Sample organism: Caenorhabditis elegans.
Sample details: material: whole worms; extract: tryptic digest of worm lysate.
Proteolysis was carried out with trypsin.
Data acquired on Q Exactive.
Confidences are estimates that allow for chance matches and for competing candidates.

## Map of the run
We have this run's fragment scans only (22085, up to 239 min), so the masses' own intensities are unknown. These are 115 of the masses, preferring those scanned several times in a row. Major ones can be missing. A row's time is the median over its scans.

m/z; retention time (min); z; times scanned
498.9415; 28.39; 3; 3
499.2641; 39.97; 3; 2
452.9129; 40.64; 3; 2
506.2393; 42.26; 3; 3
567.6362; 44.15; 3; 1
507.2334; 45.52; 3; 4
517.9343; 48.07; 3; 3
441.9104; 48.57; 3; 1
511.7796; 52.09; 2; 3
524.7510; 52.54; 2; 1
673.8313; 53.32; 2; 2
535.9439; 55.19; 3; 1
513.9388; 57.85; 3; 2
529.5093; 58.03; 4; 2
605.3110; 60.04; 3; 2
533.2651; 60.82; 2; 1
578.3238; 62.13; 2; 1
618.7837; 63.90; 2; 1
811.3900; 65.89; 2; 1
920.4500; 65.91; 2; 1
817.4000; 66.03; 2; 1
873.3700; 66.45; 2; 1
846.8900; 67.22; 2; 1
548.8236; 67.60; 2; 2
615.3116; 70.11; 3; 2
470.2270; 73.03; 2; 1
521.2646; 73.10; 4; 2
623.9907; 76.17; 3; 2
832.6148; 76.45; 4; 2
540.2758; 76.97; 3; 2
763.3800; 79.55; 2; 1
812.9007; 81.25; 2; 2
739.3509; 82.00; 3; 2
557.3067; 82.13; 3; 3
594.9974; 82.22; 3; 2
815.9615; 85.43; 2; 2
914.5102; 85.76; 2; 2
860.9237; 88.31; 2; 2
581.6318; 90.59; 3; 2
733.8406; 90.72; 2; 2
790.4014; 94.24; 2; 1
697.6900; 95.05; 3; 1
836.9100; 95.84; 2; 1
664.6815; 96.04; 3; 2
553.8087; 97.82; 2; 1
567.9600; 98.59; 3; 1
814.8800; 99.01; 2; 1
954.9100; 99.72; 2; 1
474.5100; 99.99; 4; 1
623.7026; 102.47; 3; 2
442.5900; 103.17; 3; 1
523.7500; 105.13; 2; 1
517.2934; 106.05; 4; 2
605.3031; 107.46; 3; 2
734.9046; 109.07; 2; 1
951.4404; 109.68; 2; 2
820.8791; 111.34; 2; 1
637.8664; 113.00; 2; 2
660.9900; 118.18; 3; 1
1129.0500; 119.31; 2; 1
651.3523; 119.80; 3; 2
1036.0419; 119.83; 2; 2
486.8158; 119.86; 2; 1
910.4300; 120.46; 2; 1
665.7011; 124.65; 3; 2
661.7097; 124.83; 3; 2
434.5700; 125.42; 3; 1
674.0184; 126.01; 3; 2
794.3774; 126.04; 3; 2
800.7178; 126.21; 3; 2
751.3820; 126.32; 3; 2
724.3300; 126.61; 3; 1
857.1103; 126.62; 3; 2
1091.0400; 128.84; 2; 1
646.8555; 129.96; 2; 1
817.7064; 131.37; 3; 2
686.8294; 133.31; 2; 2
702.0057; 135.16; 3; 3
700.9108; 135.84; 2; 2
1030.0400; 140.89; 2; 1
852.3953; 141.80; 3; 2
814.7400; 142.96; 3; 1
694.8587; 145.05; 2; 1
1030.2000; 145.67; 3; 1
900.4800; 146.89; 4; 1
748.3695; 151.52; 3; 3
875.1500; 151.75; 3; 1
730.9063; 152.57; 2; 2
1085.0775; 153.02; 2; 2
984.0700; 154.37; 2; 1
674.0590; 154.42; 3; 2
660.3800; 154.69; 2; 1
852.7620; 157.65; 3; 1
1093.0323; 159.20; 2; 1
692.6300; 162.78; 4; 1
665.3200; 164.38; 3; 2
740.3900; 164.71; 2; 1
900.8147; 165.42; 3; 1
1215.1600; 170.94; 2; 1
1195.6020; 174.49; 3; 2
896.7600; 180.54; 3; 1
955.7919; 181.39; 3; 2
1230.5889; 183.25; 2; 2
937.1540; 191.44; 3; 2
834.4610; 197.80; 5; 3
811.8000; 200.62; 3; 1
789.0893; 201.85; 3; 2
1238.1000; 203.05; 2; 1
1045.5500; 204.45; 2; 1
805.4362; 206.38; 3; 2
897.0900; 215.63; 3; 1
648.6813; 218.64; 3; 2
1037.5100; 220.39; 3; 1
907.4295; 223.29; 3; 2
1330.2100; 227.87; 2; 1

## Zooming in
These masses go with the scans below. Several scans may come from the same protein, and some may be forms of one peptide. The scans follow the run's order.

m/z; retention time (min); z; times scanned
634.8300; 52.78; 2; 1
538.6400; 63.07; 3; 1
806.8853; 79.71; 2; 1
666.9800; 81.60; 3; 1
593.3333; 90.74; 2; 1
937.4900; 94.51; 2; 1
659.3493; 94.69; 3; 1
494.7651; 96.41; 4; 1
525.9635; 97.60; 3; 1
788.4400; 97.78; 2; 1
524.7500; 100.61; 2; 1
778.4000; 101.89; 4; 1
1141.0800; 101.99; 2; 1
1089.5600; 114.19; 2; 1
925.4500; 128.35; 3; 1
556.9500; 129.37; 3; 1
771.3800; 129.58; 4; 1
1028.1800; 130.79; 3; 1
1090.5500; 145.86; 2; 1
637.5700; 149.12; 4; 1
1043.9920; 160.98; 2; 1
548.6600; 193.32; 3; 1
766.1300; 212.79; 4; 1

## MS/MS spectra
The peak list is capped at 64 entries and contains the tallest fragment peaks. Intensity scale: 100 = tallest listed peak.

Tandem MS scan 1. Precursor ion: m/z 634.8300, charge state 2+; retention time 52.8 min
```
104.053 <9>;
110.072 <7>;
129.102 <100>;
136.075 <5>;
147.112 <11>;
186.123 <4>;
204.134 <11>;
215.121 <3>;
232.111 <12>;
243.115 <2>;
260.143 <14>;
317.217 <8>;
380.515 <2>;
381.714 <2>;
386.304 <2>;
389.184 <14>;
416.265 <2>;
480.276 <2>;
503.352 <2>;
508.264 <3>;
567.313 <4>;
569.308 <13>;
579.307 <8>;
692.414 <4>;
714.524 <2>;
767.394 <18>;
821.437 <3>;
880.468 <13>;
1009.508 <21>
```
Assignments: [(147.112, "y1 +K"), (204.134, "y2 +G"), (317.217, "y3 +L"), (480.276, "y4 +Y"), (567.313, "y5 +S"), (767.394, "y7 +AE"), (880.468, "y8 +I"), (1009.508, "y9 +E"), (569.308, "y10^2 +K"), (260.143, "b2 +MK"), (389.184, "b3 +E"), (129.102, "y1-18"), (186.123, "y2-18"), (243.115, "b2-17"), (104.053, "M immonium"), (136.075, "Y immonium")]
First choice: MKEIAESYLGK (99%)
Source protein: Heat shock 70 kDa protein C (hsp-3, P27420)

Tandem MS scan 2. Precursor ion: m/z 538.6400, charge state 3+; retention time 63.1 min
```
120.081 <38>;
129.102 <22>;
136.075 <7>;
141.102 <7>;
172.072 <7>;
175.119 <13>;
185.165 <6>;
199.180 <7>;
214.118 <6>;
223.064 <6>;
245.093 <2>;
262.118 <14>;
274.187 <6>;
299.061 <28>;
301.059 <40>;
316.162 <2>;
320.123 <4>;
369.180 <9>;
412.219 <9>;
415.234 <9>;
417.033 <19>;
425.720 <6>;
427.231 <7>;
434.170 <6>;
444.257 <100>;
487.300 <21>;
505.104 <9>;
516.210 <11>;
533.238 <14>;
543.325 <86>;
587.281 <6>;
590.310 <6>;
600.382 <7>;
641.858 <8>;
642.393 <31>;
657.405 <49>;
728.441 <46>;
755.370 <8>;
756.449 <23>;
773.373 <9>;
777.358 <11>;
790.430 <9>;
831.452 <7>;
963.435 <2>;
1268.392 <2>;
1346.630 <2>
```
Assignments: [(175.119, "y1 +R"), (274.187, "y2 +V"), (487.300, "y4 +NV"), (600.382, "y5 +L"), (657.405, "y6 +G"), (728.441, "y7 +A"), (773.373, "b8"), (412.219, "b4-17"), (755.370, "b8-18")]
First choice: QATKDAGTIAGLNVVR (90%)
Source protein: Heat shock 70 kDa protein C (hsp-3, P27420)

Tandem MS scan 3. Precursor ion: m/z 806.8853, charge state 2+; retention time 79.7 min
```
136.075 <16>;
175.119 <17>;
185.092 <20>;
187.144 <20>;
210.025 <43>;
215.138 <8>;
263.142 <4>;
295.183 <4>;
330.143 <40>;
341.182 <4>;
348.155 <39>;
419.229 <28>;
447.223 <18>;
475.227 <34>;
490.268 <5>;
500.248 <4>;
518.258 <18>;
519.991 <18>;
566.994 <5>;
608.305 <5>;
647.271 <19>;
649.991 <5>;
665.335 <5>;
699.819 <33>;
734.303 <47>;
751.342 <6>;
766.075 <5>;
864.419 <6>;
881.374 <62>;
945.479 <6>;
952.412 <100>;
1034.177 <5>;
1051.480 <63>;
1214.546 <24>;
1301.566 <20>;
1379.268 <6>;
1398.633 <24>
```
Assignments: [(175.119, "y1 +R"), (475.227, "y4 +QGD"), (647.271, "y6 +GD"), (734.303, "y7 +S"), (881.374, "y8 +F"), (952.412, "y9 +A"), (1051.480, "y10 +V"), (1214.546, "y11 +Y"), (1301.566, "y12 +S"), (1398.633, "y13 +P"), (699.819, "y13^2"), (215.138, "b2 +IT"), (330.143, "y3-17"), (187.144, "a2"), (185.092, "int PS"), (348.155, "int PSY"), (447.223, "int PSYV"), (518.258, "int PSYVA"), (136.075, "Y immonium")]
First choice: ITPSYVAFSGDQGDR (99%)
Source protein: Heat shock 70 kDa protein C (hsp-3, P27420)

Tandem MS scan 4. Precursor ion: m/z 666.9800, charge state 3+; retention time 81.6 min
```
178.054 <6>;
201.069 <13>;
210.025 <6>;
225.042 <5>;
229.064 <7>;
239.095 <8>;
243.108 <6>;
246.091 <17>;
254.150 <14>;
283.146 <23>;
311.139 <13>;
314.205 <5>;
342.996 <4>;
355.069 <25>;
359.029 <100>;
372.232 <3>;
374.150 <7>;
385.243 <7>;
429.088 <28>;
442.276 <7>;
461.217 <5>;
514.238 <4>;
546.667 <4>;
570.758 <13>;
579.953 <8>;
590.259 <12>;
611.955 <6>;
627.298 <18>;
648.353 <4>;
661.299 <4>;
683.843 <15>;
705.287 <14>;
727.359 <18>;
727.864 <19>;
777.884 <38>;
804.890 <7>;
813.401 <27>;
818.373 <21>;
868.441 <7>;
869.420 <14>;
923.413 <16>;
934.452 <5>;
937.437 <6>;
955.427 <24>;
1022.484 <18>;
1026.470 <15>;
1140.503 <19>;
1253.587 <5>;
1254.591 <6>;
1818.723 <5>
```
Assignments: [(461.217, "y4"), (590.259, "y5 +E"), (705.287, "y6 +D"), (818.373, "y7 +L"), (955.427, "y8 +H"), (1026.470, "y9 +A"), (1140.503, "y10 +N"), (570.758, "y10^2"), (1253.587, "y11 +L"), (627.298, "y11^2"), (683.843, "y12^2 +L"), (727.359, "y13^2 +S"), (777.884, "y14^2 +T"), (813.401, "y15^2 +A"), (934.452, "y17^2 +NQ"), (246.091, "b2 +MN"), (374.150, "b3 +Q"), (804.890, "y15-17^2"), (229.064, "b2-17"), (243.108, "int NQ"), (314.205, "int SLL"), (727.864, "y13^2 13C"), (1254.591, "y11 13C")]
First choice: MNQATSLLNAHLDEC[Carbamidomethyl]GPK (99%)
Source protein: Kinesin heavy chain (unc-116, P34540)

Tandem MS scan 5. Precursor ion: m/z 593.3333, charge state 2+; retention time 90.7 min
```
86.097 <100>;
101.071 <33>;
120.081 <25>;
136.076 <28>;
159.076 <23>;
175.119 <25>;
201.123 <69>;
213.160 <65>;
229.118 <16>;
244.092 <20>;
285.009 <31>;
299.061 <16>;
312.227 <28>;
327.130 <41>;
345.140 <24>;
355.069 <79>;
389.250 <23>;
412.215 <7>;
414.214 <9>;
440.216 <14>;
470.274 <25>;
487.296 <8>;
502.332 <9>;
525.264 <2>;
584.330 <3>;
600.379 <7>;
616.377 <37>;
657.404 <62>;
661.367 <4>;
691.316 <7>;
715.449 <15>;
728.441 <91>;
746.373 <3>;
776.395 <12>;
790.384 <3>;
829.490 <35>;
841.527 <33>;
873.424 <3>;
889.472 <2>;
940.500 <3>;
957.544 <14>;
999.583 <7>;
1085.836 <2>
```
Compared with scan 2, the neutral mass is about 428.25 Da lighter. The peaks in common include that scan's y1, y4, y5, y6 and y7.
Assignments: [(175.119, "y1 +R"), (487.296, "y4 +NVV"), (600.379, "y5 +L"), (657.404, "y6 +G"), (728.441, "y7 +A"), (841.527, "y8 +I"), (999.583, "y10 +GT"), (244.092, "b3 +DAG"), (345.140, "b4 +T"), (470.274, "y4-17"), (327.130, "b4-18"), (440.216, "b5-18"), (159.076, "a2"), (584.330, "precursor-18^2"), (86.097, "L/I immonium")]
First choice: DAGTIAGLNVVR (99%)
Source protein: Heat shock 70 kDa protein C (hsp-3, P27420)

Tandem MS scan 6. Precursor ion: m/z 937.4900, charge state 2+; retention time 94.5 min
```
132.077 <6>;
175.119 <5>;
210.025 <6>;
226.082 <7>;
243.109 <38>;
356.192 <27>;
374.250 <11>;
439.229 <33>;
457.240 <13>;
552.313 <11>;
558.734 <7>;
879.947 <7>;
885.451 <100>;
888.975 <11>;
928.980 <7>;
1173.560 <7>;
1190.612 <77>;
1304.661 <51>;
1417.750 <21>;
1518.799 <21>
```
Assignments: [(175.119, "y1 +R"), (374.250, "y3 +AK"), (1190.612, "y10"), (1304.661, "y11 +N"), (1417.750, "y12 +I"), (1518.799, "y13 +T"), (243.109, "b2 +NQ"), (356.192, "b3 +L"), (457.240, "b4 +T"), (226.082, "b2-17"), (439.229, "b4-18"), (552.313, "b5-18"), (928.980, "precursor-17^2")]
First choice: NQLTINPENTIFDAKR (90%)
Source protein: Heat shock 70 kDa protein C (hsp-3, P27420) (or a close relative)

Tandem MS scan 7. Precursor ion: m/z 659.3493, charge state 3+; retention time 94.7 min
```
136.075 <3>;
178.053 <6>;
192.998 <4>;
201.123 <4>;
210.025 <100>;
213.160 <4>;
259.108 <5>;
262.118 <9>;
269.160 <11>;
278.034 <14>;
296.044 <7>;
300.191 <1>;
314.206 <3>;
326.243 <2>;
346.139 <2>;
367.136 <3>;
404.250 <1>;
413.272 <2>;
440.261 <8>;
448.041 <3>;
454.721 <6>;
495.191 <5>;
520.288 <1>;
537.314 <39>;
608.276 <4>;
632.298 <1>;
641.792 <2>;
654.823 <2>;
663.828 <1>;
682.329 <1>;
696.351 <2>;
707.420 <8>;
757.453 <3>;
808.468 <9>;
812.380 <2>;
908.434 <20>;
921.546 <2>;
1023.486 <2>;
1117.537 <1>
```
Assignments: [(440.261, "y4"), (537.314, "y5 +P"), (269.160, "y5^2"), (707.420, "y7 +GL"), (808.468, "y8 +T"), (921.546, "y9 +L"), (367.136, "b3 +DNH"), (495.191, "b4 +Q"), (608.276, "b5 +L"), (663.828, "b12^2"), (520.288, "y5-17"), (654.823, "b12-18^2")]
First choice: DNHQLGKFDLTGLPPAPR (99%)
Source protein: Heat shock 70 kDa protein C (hsp-3, P27420)

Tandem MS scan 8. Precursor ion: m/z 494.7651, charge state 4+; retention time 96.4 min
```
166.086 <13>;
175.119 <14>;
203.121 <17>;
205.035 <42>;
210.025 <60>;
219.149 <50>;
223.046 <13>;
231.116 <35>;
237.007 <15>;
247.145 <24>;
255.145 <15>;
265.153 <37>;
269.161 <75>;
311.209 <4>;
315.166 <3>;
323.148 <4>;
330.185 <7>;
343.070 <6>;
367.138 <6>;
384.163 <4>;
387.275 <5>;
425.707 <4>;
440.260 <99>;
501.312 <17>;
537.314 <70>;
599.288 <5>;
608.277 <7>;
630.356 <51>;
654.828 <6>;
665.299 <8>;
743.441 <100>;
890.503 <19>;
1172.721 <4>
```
The same neutral mass as scan 7, in a different charge state, but 2 min later. The peaks in common include that scan's b3, b5, y4, y5 and y5^2.
Assignments: [(175.119, "y1 +R"), (440.260, "y4 +PAP"), (537.314, "y5 +P"), (269.161, "y5^2"), (367.138, "b3 +DNH"), (608.277, "b5 +QL"), (665.299, "b6 +G"), (255.145, "y2-17")]
First choice: DNHQLGKFDLTGLPPAPR (90%)
Source protein: Heat shock 70 kDa protein C (hsp-3, P27420)

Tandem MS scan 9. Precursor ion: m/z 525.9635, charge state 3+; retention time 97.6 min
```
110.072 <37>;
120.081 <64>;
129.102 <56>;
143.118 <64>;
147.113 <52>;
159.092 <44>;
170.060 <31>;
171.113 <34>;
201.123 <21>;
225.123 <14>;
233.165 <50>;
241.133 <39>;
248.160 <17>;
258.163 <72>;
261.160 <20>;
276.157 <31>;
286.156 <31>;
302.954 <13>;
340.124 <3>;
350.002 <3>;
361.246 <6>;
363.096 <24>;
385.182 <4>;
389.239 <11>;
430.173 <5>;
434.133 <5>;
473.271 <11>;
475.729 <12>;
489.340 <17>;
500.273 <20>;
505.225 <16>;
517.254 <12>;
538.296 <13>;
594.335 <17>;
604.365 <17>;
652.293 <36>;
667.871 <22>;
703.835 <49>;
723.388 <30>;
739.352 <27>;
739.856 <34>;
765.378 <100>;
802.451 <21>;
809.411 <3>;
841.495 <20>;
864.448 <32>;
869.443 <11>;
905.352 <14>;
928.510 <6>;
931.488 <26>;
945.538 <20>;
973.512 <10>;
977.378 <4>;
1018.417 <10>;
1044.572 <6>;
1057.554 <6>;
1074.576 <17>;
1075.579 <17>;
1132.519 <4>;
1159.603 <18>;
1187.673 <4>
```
Assignments: [(147.113, "y1 +K"), (248.160, "y2 +T"), (361.246, "y3 +L"), (489.340, "y4 +K"), (604.365, "y5 +D"), (945.538, "y8 +NNL"), (473.271, "y8^2"), (1074.576, "y9 +E"), (1187.673, "y10 +L"), (594.335, "y10^2"), (667.871, "y11^2 +F"), (129.102, "y1-18"), (928.510, "y8-17"), (1057.554, "y9-17"), (723.388, "y12-17^2"), (225.123, "b2-17"), (120.081, "F immonium"), (1075.579, "y9 13C")]
First choice: IQFLENNLDKLTK (99%)
Source protein: Kinesin heavy chain (unc-116, P34540)
Probable co-eluting peptide: VASC[Carbamidomethyl]DIEHYLLEK (3+, m/z 526.26): b2 171.113, y2 276.157, y3 389.239, y7 931.488, y8 1044.572, y9 1159.603

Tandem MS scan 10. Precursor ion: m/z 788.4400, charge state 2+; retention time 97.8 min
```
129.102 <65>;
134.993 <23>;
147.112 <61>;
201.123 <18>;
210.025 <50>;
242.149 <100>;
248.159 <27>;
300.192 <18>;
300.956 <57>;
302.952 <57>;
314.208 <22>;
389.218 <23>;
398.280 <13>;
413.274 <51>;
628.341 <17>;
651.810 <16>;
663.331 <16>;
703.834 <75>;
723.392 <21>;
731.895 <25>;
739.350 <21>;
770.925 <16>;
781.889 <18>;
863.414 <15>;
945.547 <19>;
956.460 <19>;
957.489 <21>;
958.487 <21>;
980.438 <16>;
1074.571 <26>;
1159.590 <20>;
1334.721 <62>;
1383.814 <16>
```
Same neutral mass as scan 9, in a different charge state and at about the same time. Shared peaks include scan 9's y1, y2, y8 and y9.
Assignments: [(147.112, "y1 +K"), (248.159, "y2 +T"), (945.547, "y8"), (1074.571, "y9 +E"), (1334.721, "y11 +FL"), (731.895, "y12^2 +Q"), (242.149, "b2 +IQ"), (389.218, "b3 +F"), (129.102, "y1-18"), (723.392, "y12-17^2")]
First choice: IQFLENNLDKLTK (99%)
Source protein: Kinesin heavy chain (unc-116, P34540)

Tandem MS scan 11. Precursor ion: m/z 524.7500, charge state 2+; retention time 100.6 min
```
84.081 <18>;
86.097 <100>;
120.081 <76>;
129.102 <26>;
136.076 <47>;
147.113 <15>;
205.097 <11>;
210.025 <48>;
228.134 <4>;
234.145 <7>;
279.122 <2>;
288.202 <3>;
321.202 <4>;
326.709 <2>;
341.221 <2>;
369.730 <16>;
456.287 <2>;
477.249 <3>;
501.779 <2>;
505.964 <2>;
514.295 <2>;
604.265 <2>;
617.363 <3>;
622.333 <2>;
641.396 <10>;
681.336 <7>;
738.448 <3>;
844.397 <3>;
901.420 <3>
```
Assignments: [(147.113, "y1 +K"), (234.145, "y2 +S"), (477.249, "y4 +GW"), (681.336, "y6 +GF"), (844.397, "y7 +Y"), (901.420, "y8 +G"), (205.097, "b2 +FG"), (129.102, "y1-18"), (84.081, "K-17 immonium"), (120.081, "F immonium"), (136.076, "Y immonium")]
First choice: FGYGFGWSK (99%)
Source protein: Protein SHQ1 homolog (Y48A5A.1, Q9TYM6)

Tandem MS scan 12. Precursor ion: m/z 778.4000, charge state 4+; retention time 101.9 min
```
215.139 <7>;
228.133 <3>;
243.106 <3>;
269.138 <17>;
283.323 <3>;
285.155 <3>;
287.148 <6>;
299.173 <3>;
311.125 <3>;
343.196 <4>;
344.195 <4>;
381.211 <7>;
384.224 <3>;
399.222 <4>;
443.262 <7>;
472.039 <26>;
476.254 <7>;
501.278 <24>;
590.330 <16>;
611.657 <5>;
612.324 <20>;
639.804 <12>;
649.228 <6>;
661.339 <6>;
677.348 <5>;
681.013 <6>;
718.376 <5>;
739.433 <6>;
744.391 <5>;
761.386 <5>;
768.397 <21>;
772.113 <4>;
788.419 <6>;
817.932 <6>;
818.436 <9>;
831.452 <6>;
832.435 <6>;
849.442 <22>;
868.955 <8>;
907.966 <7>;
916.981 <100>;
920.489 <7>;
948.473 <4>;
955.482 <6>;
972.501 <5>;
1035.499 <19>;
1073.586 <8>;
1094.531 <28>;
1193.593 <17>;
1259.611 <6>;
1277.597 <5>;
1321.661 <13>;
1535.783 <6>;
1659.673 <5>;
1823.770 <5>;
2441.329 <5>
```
Assignments: [(476.254, "y4"), (761.386, "y6 +ER"), (1094.531, "y9 +FEG"), (1193.593, "y10 +V"), (1321.661, "y11 +Q"), (661.339, "y11^2"), (1535.783, "y13 +TI"), (768.397, "y13^2"), (817.932, "y14^2 +V"), (916.981, "y16^2 +PT"), (611.657, "y16^3"), (344.195, "b3 +KSQ"), (443.262, "b4 +V"), (590.330, "b5 +F"), (677.348, "b6 +S"), (849.442, "b8 +TA"), (920.489, "b9 +A"), (1035.499, "b10 +D"), (1277.597, "b12 +NQ"), (907.966, "y16-18^2"), (972.501, "y17-17^2"), (831.452, "b8-18"), (832.435, "b8-17"), (1259.611, "b12-18"), (215.139, "int TI"), (228.133, "int QV"), (243.106, "int NQ"), (343.196, "int TIQ"), (399.222, "int PTVT"), (818.436, "y14^2 13C")]
First choice: KSQVFSTAADNQPTVTIQVFEGERPMTK as its M+1 isotope (95%)
Source protein: Heat shock 70 kDa protein C (hsp-3, P27420)

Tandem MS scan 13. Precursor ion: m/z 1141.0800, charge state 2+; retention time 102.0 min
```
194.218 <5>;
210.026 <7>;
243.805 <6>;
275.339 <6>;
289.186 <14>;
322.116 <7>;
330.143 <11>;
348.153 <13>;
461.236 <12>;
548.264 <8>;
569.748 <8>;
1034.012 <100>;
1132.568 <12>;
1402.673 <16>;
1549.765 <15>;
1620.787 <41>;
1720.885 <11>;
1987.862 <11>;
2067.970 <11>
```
Compared with scan 3, this peptide measures about 668.39 Da heavier. Shifted by that mass, divided by the ion's charge: scan 3's y7 to 1402.673 (y14 here), y8 to 1549.765 (y15 here), y9 to 1620.787 (y16 here), y13^2 to 1034.012 (y20^2 here).
Assignments: [(289.186, "y3 +AAK"), (461.236, "y5 +GD"), (1402.673, "y14"), (1549.765, "y15 +F"), (1620.787, "y16 +A"), (1034.012, "y20^2"), (1132.568, "precursor-17^2"), (330.143, "int PSY-18"), (348.153, "int PSY")]
First choice: ITPSYVAFSGDQGDRLIGDAAK (90%)
Source protein: Heat shock 70 kDa protein C (hsp-3, P27420)

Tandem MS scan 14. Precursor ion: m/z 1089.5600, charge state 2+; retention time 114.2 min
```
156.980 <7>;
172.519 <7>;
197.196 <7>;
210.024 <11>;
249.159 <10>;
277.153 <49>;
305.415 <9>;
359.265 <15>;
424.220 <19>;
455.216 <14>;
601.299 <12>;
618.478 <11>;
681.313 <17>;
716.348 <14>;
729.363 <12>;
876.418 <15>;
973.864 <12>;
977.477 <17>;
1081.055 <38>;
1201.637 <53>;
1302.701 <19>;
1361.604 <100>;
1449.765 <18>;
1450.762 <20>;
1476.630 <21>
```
Assignments: [(359.265, "y3 +LVK"), (1201.637, "y11"), (1302.701, "y12 +T"), (1449.765, "y13 +F"), (601.299, "b6"), (729.363, "b7 +Q"), (876.418, "b8 +F"), (977.477, "b9 +T"), (716.348, "b13^2"), (1081.055, "precursor-17^2"), (455.216, "int PEEV"), (1450.762, "y13 13C")]
First choice: VGSDNKQFTPEEVSAMVLVK (90%)
Source protein: Heat shock 70 kDa protein C (hsp-3, P27420)

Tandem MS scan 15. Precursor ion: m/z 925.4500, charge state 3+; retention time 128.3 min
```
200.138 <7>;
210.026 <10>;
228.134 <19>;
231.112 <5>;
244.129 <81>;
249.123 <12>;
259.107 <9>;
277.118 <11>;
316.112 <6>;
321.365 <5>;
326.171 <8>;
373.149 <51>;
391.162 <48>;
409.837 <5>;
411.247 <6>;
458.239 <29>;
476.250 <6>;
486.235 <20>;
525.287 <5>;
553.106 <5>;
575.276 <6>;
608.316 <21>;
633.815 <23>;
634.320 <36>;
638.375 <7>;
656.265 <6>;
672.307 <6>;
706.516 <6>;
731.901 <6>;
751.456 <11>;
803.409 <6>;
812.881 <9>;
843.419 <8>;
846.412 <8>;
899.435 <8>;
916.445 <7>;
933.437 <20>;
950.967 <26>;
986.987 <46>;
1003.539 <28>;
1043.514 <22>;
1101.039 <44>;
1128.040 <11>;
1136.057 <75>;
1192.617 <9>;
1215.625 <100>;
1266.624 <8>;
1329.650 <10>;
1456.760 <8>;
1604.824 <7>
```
Assignments: [(411.247, "y3 +HVR"), (525.287, "y4 +N"), (638.375, "y5 +L"), (751.456, "y6 +L"), (1003.539, "y8 +HD"), (1215.625, "y10 +PD"), (608.316, "y10^2"), (1456.760, "y12 +QL"), (843.419, "y14^2 +ND"), (950.967, "y16^2 +SQ"), (1136.057, "y20^2"), (1192.617, "y21^2 +I"), (277.118, "b2 +EF"), (391.162, "b3 +N"), (575.276, "b5 +IA"), (259.107, "b2-18"), (373.149, "b3-18"), (486.235, "b4-18"), (672.307, "b6-18"), (249.123, "a2"), (200.138, "int NI-28"), (228.134, "int NI"), (326.171, "int LPD")]
First choice: EFNIADIASQNDQLPDHDLLNHVR (99%)
Source protein: Kinesin heavy chain (unc-116, P34540)

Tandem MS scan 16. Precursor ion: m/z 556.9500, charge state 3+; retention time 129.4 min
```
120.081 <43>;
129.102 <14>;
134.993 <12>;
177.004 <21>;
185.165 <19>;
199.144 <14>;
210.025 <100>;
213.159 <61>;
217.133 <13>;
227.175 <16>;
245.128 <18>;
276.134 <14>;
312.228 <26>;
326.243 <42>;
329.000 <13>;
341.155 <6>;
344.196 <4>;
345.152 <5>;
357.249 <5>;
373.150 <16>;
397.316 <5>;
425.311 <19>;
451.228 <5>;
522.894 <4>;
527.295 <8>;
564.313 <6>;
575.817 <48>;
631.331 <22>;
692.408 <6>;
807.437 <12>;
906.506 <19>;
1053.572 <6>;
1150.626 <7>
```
Assignments: [(451.228, "y3 +FER"), (564.313, "y4 +L"), (692.408, "y5 +K"), (807.437, "y6 +D"), (906.506, "y7 +V"), (1053.572, "y8 +F"), (527.295, "y8^2"), (1150.626, "y9 +P"), (575.817, "y9^2"), (631.331, "y10-17^2"), (373.150, "b3-18"), (344.196, "int PFV"), (120.081, "F immonium")]
First choice: ENFQPFVDKLFER (99%)
Source protein: aralkylamine N-acetyltransferase (CELE_R13D11.4, F0IWS9)

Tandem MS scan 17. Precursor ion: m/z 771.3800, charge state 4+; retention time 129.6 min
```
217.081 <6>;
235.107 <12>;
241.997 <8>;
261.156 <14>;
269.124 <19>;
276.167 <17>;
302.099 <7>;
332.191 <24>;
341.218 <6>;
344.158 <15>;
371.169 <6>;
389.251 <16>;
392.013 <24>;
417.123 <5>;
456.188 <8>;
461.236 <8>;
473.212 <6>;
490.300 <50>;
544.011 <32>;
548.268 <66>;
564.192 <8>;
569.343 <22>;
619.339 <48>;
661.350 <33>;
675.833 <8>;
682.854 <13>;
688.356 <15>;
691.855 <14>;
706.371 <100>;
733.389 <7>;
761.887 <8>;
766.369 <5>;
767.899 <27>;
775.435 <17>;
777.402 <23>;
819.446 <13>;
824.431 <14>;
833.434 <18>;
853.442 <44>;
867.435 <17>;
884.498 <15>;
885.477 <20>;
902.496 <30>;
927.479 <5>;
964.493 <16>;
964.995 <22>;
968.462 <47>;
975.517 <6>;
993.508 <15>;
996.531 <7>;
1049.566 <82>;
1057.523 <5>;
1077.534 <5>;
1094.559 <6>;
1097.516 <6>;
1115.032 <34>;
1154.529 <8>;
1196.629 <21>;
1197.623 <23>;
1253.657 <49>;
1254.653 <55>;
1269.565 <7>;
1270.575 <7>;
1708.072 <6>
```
Assignments: [(276.167, "y2 +TR"), (389.251, "y3 +L"), (490.300, "y4 +T"), (619.339, "y5 +E"), (706.371, "y6 +S"), (853.442, "y7 +F"), (968.462, "y8 +D"), (1097.516, "y9 +E"), (1154.529, "y10 +G"), (1269.565, "y11 +D"), (766.369, "b7"), (867.435, "b8 +T"), (733.389, "b13^2"), (833.434, "b15^2 +SL"), (964.493, "b17^2 +FD"), (1057.523, "b19^2 +GE"), (1115.032, "b20^2 +D"), (688.356, "y6-18"), (767.899, "b14-18^2"), (824.431, "b15-18^2"), (302.099, "int DGE"), (417.123, "int DGED"), (964.995, "b17^2 13C"), (1270.575, "y11 13C")]
First choice: ALSTQHQTKVEIESLFDGEDFSETLTR as its M+1 isotope (99%)
Source protein: Heat shock 70 kDa protein C (hsp-3, P27420)

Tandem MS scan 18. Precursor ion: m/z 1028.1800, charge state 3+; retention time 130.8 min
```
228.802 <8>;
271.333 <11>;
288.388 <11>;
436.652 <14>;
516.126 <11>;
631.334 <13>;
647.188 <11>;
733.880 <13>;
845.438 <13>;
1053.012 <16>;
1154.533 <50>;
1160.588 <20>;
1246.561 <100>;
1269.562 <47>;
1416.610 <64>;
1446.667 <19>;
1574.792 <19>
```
Assignments: [(1154.533, "y10"), (1269.562, "y11 +D"), (1416.610, "y12 +F")]
First choice: ALSTQHQTKVEIESLFDGEDFSETLTR as its M+1 isotope (35%); alternatively ALSTQ[Deamidated]HQTKVEIESLFDGEDFSETLTR (10%); alternatively ALSTQHQ[Deamidated]TKVEIESLFDGEDFSETLTR (10%)
Either deamidation, or the instrument picked a heavier isotope.
Source protein: Heat shock 70 kDa protein C (hsp-3, P27420), if the peptide is right

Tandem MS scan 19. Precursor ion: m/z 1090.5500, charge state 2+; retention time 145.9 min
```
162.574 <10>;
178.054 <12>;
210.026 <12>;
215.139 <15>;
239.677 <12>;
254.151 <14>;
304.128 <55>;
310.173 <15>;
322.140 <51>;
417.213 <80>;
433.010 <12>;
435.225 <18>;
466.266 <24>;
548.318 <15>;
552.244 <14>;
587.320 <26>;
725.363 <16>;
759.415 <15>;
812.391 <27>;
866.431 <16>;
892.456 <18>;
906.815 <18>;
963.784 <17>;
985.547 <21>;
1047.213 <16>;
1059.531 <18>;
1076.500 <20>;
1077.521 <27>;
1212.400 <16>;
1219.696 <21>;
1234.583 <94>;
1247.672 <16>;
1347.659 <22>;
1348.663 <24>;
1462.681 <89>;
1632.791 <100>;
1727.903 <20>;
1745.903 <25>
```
Assignments: [(310.173, "y2 +YK"), (466.266, "y4 +GV"), (725.363, "y6 +C[Carbamidomethyl]V"), (812.391, "y7 +S"), (1076.500, "y9 +TY"), (1234.583, "y11 +GT"), (1347.659, "y12 +L"), (1462.681, "y13 +D"), (1632.791, "y15 +GI"), (1745.903, "y16 +I"), (322.140, "b3 +YGT"), (435.225, "b4 +I"), (548.318, "b5 +I"), (304.128, "b3-18"), (417.213, "b4-18"), (587.320, "b6-18"), (985.547, "b10-18"), (215.139, "int TI"), (1348.663, "y12 13C")]
First choice: YGTIIGIDLGTTYSC[Carbamidomethyl]VGVYK (99%)
Source protein: Heat shock 70 kDa protein C (hsp-3, P27420)

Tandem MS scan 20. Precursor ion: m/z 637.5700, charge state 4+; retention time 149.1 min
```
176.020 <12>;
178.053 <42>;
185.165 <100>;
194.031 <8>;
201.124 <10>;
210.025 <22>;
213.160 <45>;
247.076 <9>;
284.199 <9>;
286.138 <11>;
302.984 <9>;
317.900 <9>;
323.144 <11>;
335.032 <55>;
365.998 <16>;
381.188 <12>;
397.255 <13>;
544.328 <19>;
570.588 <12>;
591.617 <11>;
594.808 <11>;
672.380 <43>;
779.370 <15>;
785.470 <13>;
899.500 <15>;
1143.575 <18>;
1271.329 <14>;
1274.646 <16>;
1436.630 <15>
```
Assignments: [(397.255, "y3 +HIK"), (544.328, "y4 +F"), (672.380, "y5 +Q"), (785.470, "y6 +L"), (899.500, "y7 +N"), (1143.575, "y9 +DE"), (213.160, "b2 +IV"), (284.199, "b3 +A"), (185.165, "a2"), (247.076, "int MD"), (286.138, "int VAD")]
First choice: IVADIFNHIYSMDENLQFHIK (90%)
Source protein: Kinesin heavy chain (unc-116, P34540)

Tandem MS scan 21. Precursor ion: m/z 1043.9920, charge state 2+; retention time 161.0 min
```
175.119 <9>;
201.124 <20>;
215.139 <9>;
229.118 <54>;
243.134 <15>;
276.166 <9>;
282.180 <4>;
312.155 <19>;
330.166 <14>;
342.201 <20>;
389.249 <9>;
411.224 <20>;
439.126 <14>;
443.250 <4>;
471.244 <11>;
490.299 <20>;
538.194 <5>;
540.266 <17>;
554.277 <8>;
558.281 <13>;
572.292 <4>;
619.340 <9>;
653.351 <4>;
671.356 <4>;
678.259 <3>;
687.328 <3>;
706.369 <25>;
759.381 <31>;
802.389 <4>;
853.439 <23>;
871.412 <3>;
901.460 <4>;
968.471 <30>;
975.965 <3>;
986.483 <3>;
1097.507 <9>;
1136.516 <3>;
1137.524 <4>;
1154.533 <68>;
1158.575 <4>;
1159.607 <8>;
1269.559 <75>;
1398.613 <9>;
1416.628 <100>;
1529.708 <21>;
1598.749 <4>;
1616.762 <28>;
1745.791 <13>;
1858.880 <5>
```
Assignments: [(175.119, "y1 +R"), (276.166, "y2 +T"), (389.249, "y3 +L"), (490.299, "y4 +T"), (619.340, "y5 +E"), (706.369, "y6 +S"), (853.439, "y7 +F"), (968.471, "y8 +D"), (1097.507, "y9 +E"), (1154.533, "y10 +G"), (1269.559, "y11 +D"), (1416.628, "y12 +F"), (1529.708, "y13 +L"), (1616.762, "y14 +S"), (1745.791, "y15 +E"), (1858.880, "y16 +I"), (229.118, "b2 +VE"), (342.201, "b3 +I"), (471.244, "b4 +E"), (558.281, "b5 +S"), (671.356, "b6 +L"), (1136.516, "y10-18"), (1398.613, "y12-18"), (1598.749, "y14-18"), (540.266, "b5-18"), (653.351, "b6-18"), (201.124, "a2"), (443.250, "a4"), (215.139, "int TL"), (243.134, "int EI"), (312.155, "int IES-18"), (330.166, "int IES"), (1137.524, "y10-18 13C")]
First choice: VEIESLFDGEDFSETLTR (99%)
Source protein: Heat shock 70 kDa protein C (hsp-3, P27420)

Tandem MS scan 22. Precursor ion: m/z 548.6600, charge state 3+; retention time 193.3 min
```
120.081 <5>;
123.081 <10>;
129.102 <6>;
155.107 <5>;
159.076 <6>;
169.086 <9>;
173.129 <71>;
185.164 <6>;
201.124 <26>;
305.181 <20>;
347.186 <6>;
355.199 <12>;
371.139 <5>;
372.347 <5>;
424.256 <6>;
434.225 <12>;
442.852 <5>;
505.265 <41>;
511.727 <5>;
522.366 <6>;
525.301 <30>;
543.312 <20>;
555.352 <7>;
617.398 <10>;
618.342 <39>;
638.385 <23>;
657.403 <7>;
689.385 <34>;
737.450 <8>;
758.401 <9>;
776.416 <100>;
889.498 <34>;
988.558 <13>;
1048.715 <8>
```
Assignments: [(305.181, "y3 +GTK"), (434.225, "y4 +E"), (505.265, "y5 +A"), (618.342, "y6 +L"), (689.385, "y7 +A"), (776.416, "y8 +S"), (889.498, "y9 +I"), (988.558, "y10 +V"), (201.124, "b2 +SL"), (543.312, "b6"), (129.102, "y1-18"), (758.401, "y8-18"), (355.199, "b4-18"), (525.301, "b6-18"), (638.385, "b7-18"), (737.450, "b8-18"), (173.129, "a2"), (159.076, "int SA")]
First choice: SLTALGIVISALAEGTK (99%)
Source protein: Kinesin heavy chain (unc-116, P34540)

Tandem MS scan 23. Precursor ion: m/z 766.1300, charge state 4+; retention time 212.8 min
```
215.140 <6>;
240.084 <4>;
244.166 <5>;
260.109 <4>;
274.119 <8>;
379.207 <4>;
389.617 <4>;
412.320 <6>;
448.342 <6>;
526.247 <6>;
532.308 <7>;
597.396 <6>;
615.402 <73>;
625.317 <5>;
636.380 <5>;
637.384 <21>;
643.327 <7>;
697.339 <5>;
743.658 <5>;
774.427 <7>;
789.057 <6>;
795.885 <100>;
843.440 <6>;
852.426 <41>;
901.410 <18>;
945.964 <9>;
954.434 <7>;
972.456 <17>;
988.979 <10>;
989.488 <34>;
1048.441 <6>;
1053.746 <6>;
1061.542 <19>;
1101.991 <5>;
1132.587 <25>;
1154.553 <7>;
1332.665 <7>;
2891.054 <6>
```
Assignments: [(532.308, "y4"), (774.427, "y6 +EL"), (1061.542, "y9 +SAE"), (1132.587, "y10 +A"), (1332.665, "y12 +AE"), (795.885, "y15^2 +GSN"), (852.426, "y16^2 +L"), (988.979, "y18^2 +SW"), (697.339, "y19^3 +I"), (215.140, "b2 +TI"), (643.327, "b6"), (901.410, "b8 +EE"), (972.456, "b9 +A"), (379.207, "y6-17^2"), (526.247, "b5-18"), (625.317, "b6-18"), (954.434, "b9-18"), (1154.553, "b11-18"), (274.119, "int SW")]
First choice: TIEEAVEEAISWLGSNAEASAEELKEQK (90%)
Source protein: Heat shock 70 kDa protein C (hsp-3, P27420)

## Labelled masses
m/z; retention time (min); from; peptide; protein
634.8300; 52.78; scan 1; MKEIAESYLGK; hsp-3
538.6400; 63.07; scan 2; QATKDAGTIAGLNVVR; hsp-3
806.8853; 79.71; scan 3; ITPSYVAFSGDQGDR; hsp-3
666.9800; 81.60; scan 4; MNQATSLLNAHLDEC[Carbamidomethyl]GPK; unc-116
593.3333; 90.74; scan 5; DAGTIAGLNVVR; hsp-3
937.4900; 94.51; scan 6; NQLTINPENTIFDAKR; hsp-3 (or a close relative)
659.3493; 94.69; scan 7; DNHQLGKFDLTGLPPAPR; hsp-3
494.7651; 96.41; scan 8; DNHQLGKFDLTGLPPAPR; hsp-3
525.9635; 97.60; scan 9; IQFLENNLDKLTK; unc-116
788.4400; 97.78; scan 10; IQFLENNLDKLTK; unc-116
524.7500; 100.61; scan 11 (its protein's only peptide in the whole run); FGYGFGWSK; Y48A5A.1 (rests on one peptide)
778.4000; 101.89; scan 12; KSQVFSTAADNQPTVTIQVFEGERPMTK as its M+1 isotope; hsp-3
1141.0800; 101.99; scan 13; ITPSYVAFSGDQGDRLIGDAAK; hsp-3
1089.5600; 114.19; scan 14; VGSDNKQFTPEEVSAMVLVK; hsp-3
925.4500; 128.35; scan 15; EFNIADIASQNDQLPDHDLLNHVR; unc-116
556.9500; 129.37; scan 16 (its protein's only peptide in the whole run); ENFQPFVDKLFER; aralkylamine N-acetyltransferase (F0IWS9) (rests on one peptide)
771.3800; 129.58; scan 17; ALSTQHQTKVEIESLFDGEDFSETLTR as its M+1 isotope; hsp-3
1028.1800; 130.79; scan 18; ALSTQHQTKVEIESLFDGEDFSETLTR as its M+1 isotope (only a guess); hsp-3, if the peptide is right
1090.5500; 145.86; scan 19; YGTIIGIDLGTTYSC[Carbamidomethyl]VGVYK; hsp-3
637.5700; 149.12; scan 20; IVADIFNHIYSMDENLQFHIK; unc-116
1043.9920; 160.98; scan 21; VEIESLFDGEDFSETLTR; hsp-3
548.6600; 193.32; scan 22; SLTALGIVISALAEGTK; unc-116
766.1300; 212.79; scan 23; TIEEAVEEAISWLGSNAEASAEELKEQK; hsp-3

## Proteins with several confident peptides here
- Scans 1, 2, 3, 5, 6, 7, 8, 12, 13, 14, 17, 19, 21 and 23: 13 peptides of Heat shock 70 kDa protein C (hsp-3, P27420). These scans cover residues 32-51, 66-103, 138-168, 187-202, 303-329, 452-497 and 598-625 of its 661 residues. 1 of the peptides could also come from a close relative. Scan 18 may belong here too.
- Scans 4, 9, 10, 15, 20 and 22: 5 peptides of Kinesin heavy chain (unc-116, P34540). These scans cover residues 114-134, 260-276, 540-557, 571-594 and 701-713 of its 815 residues.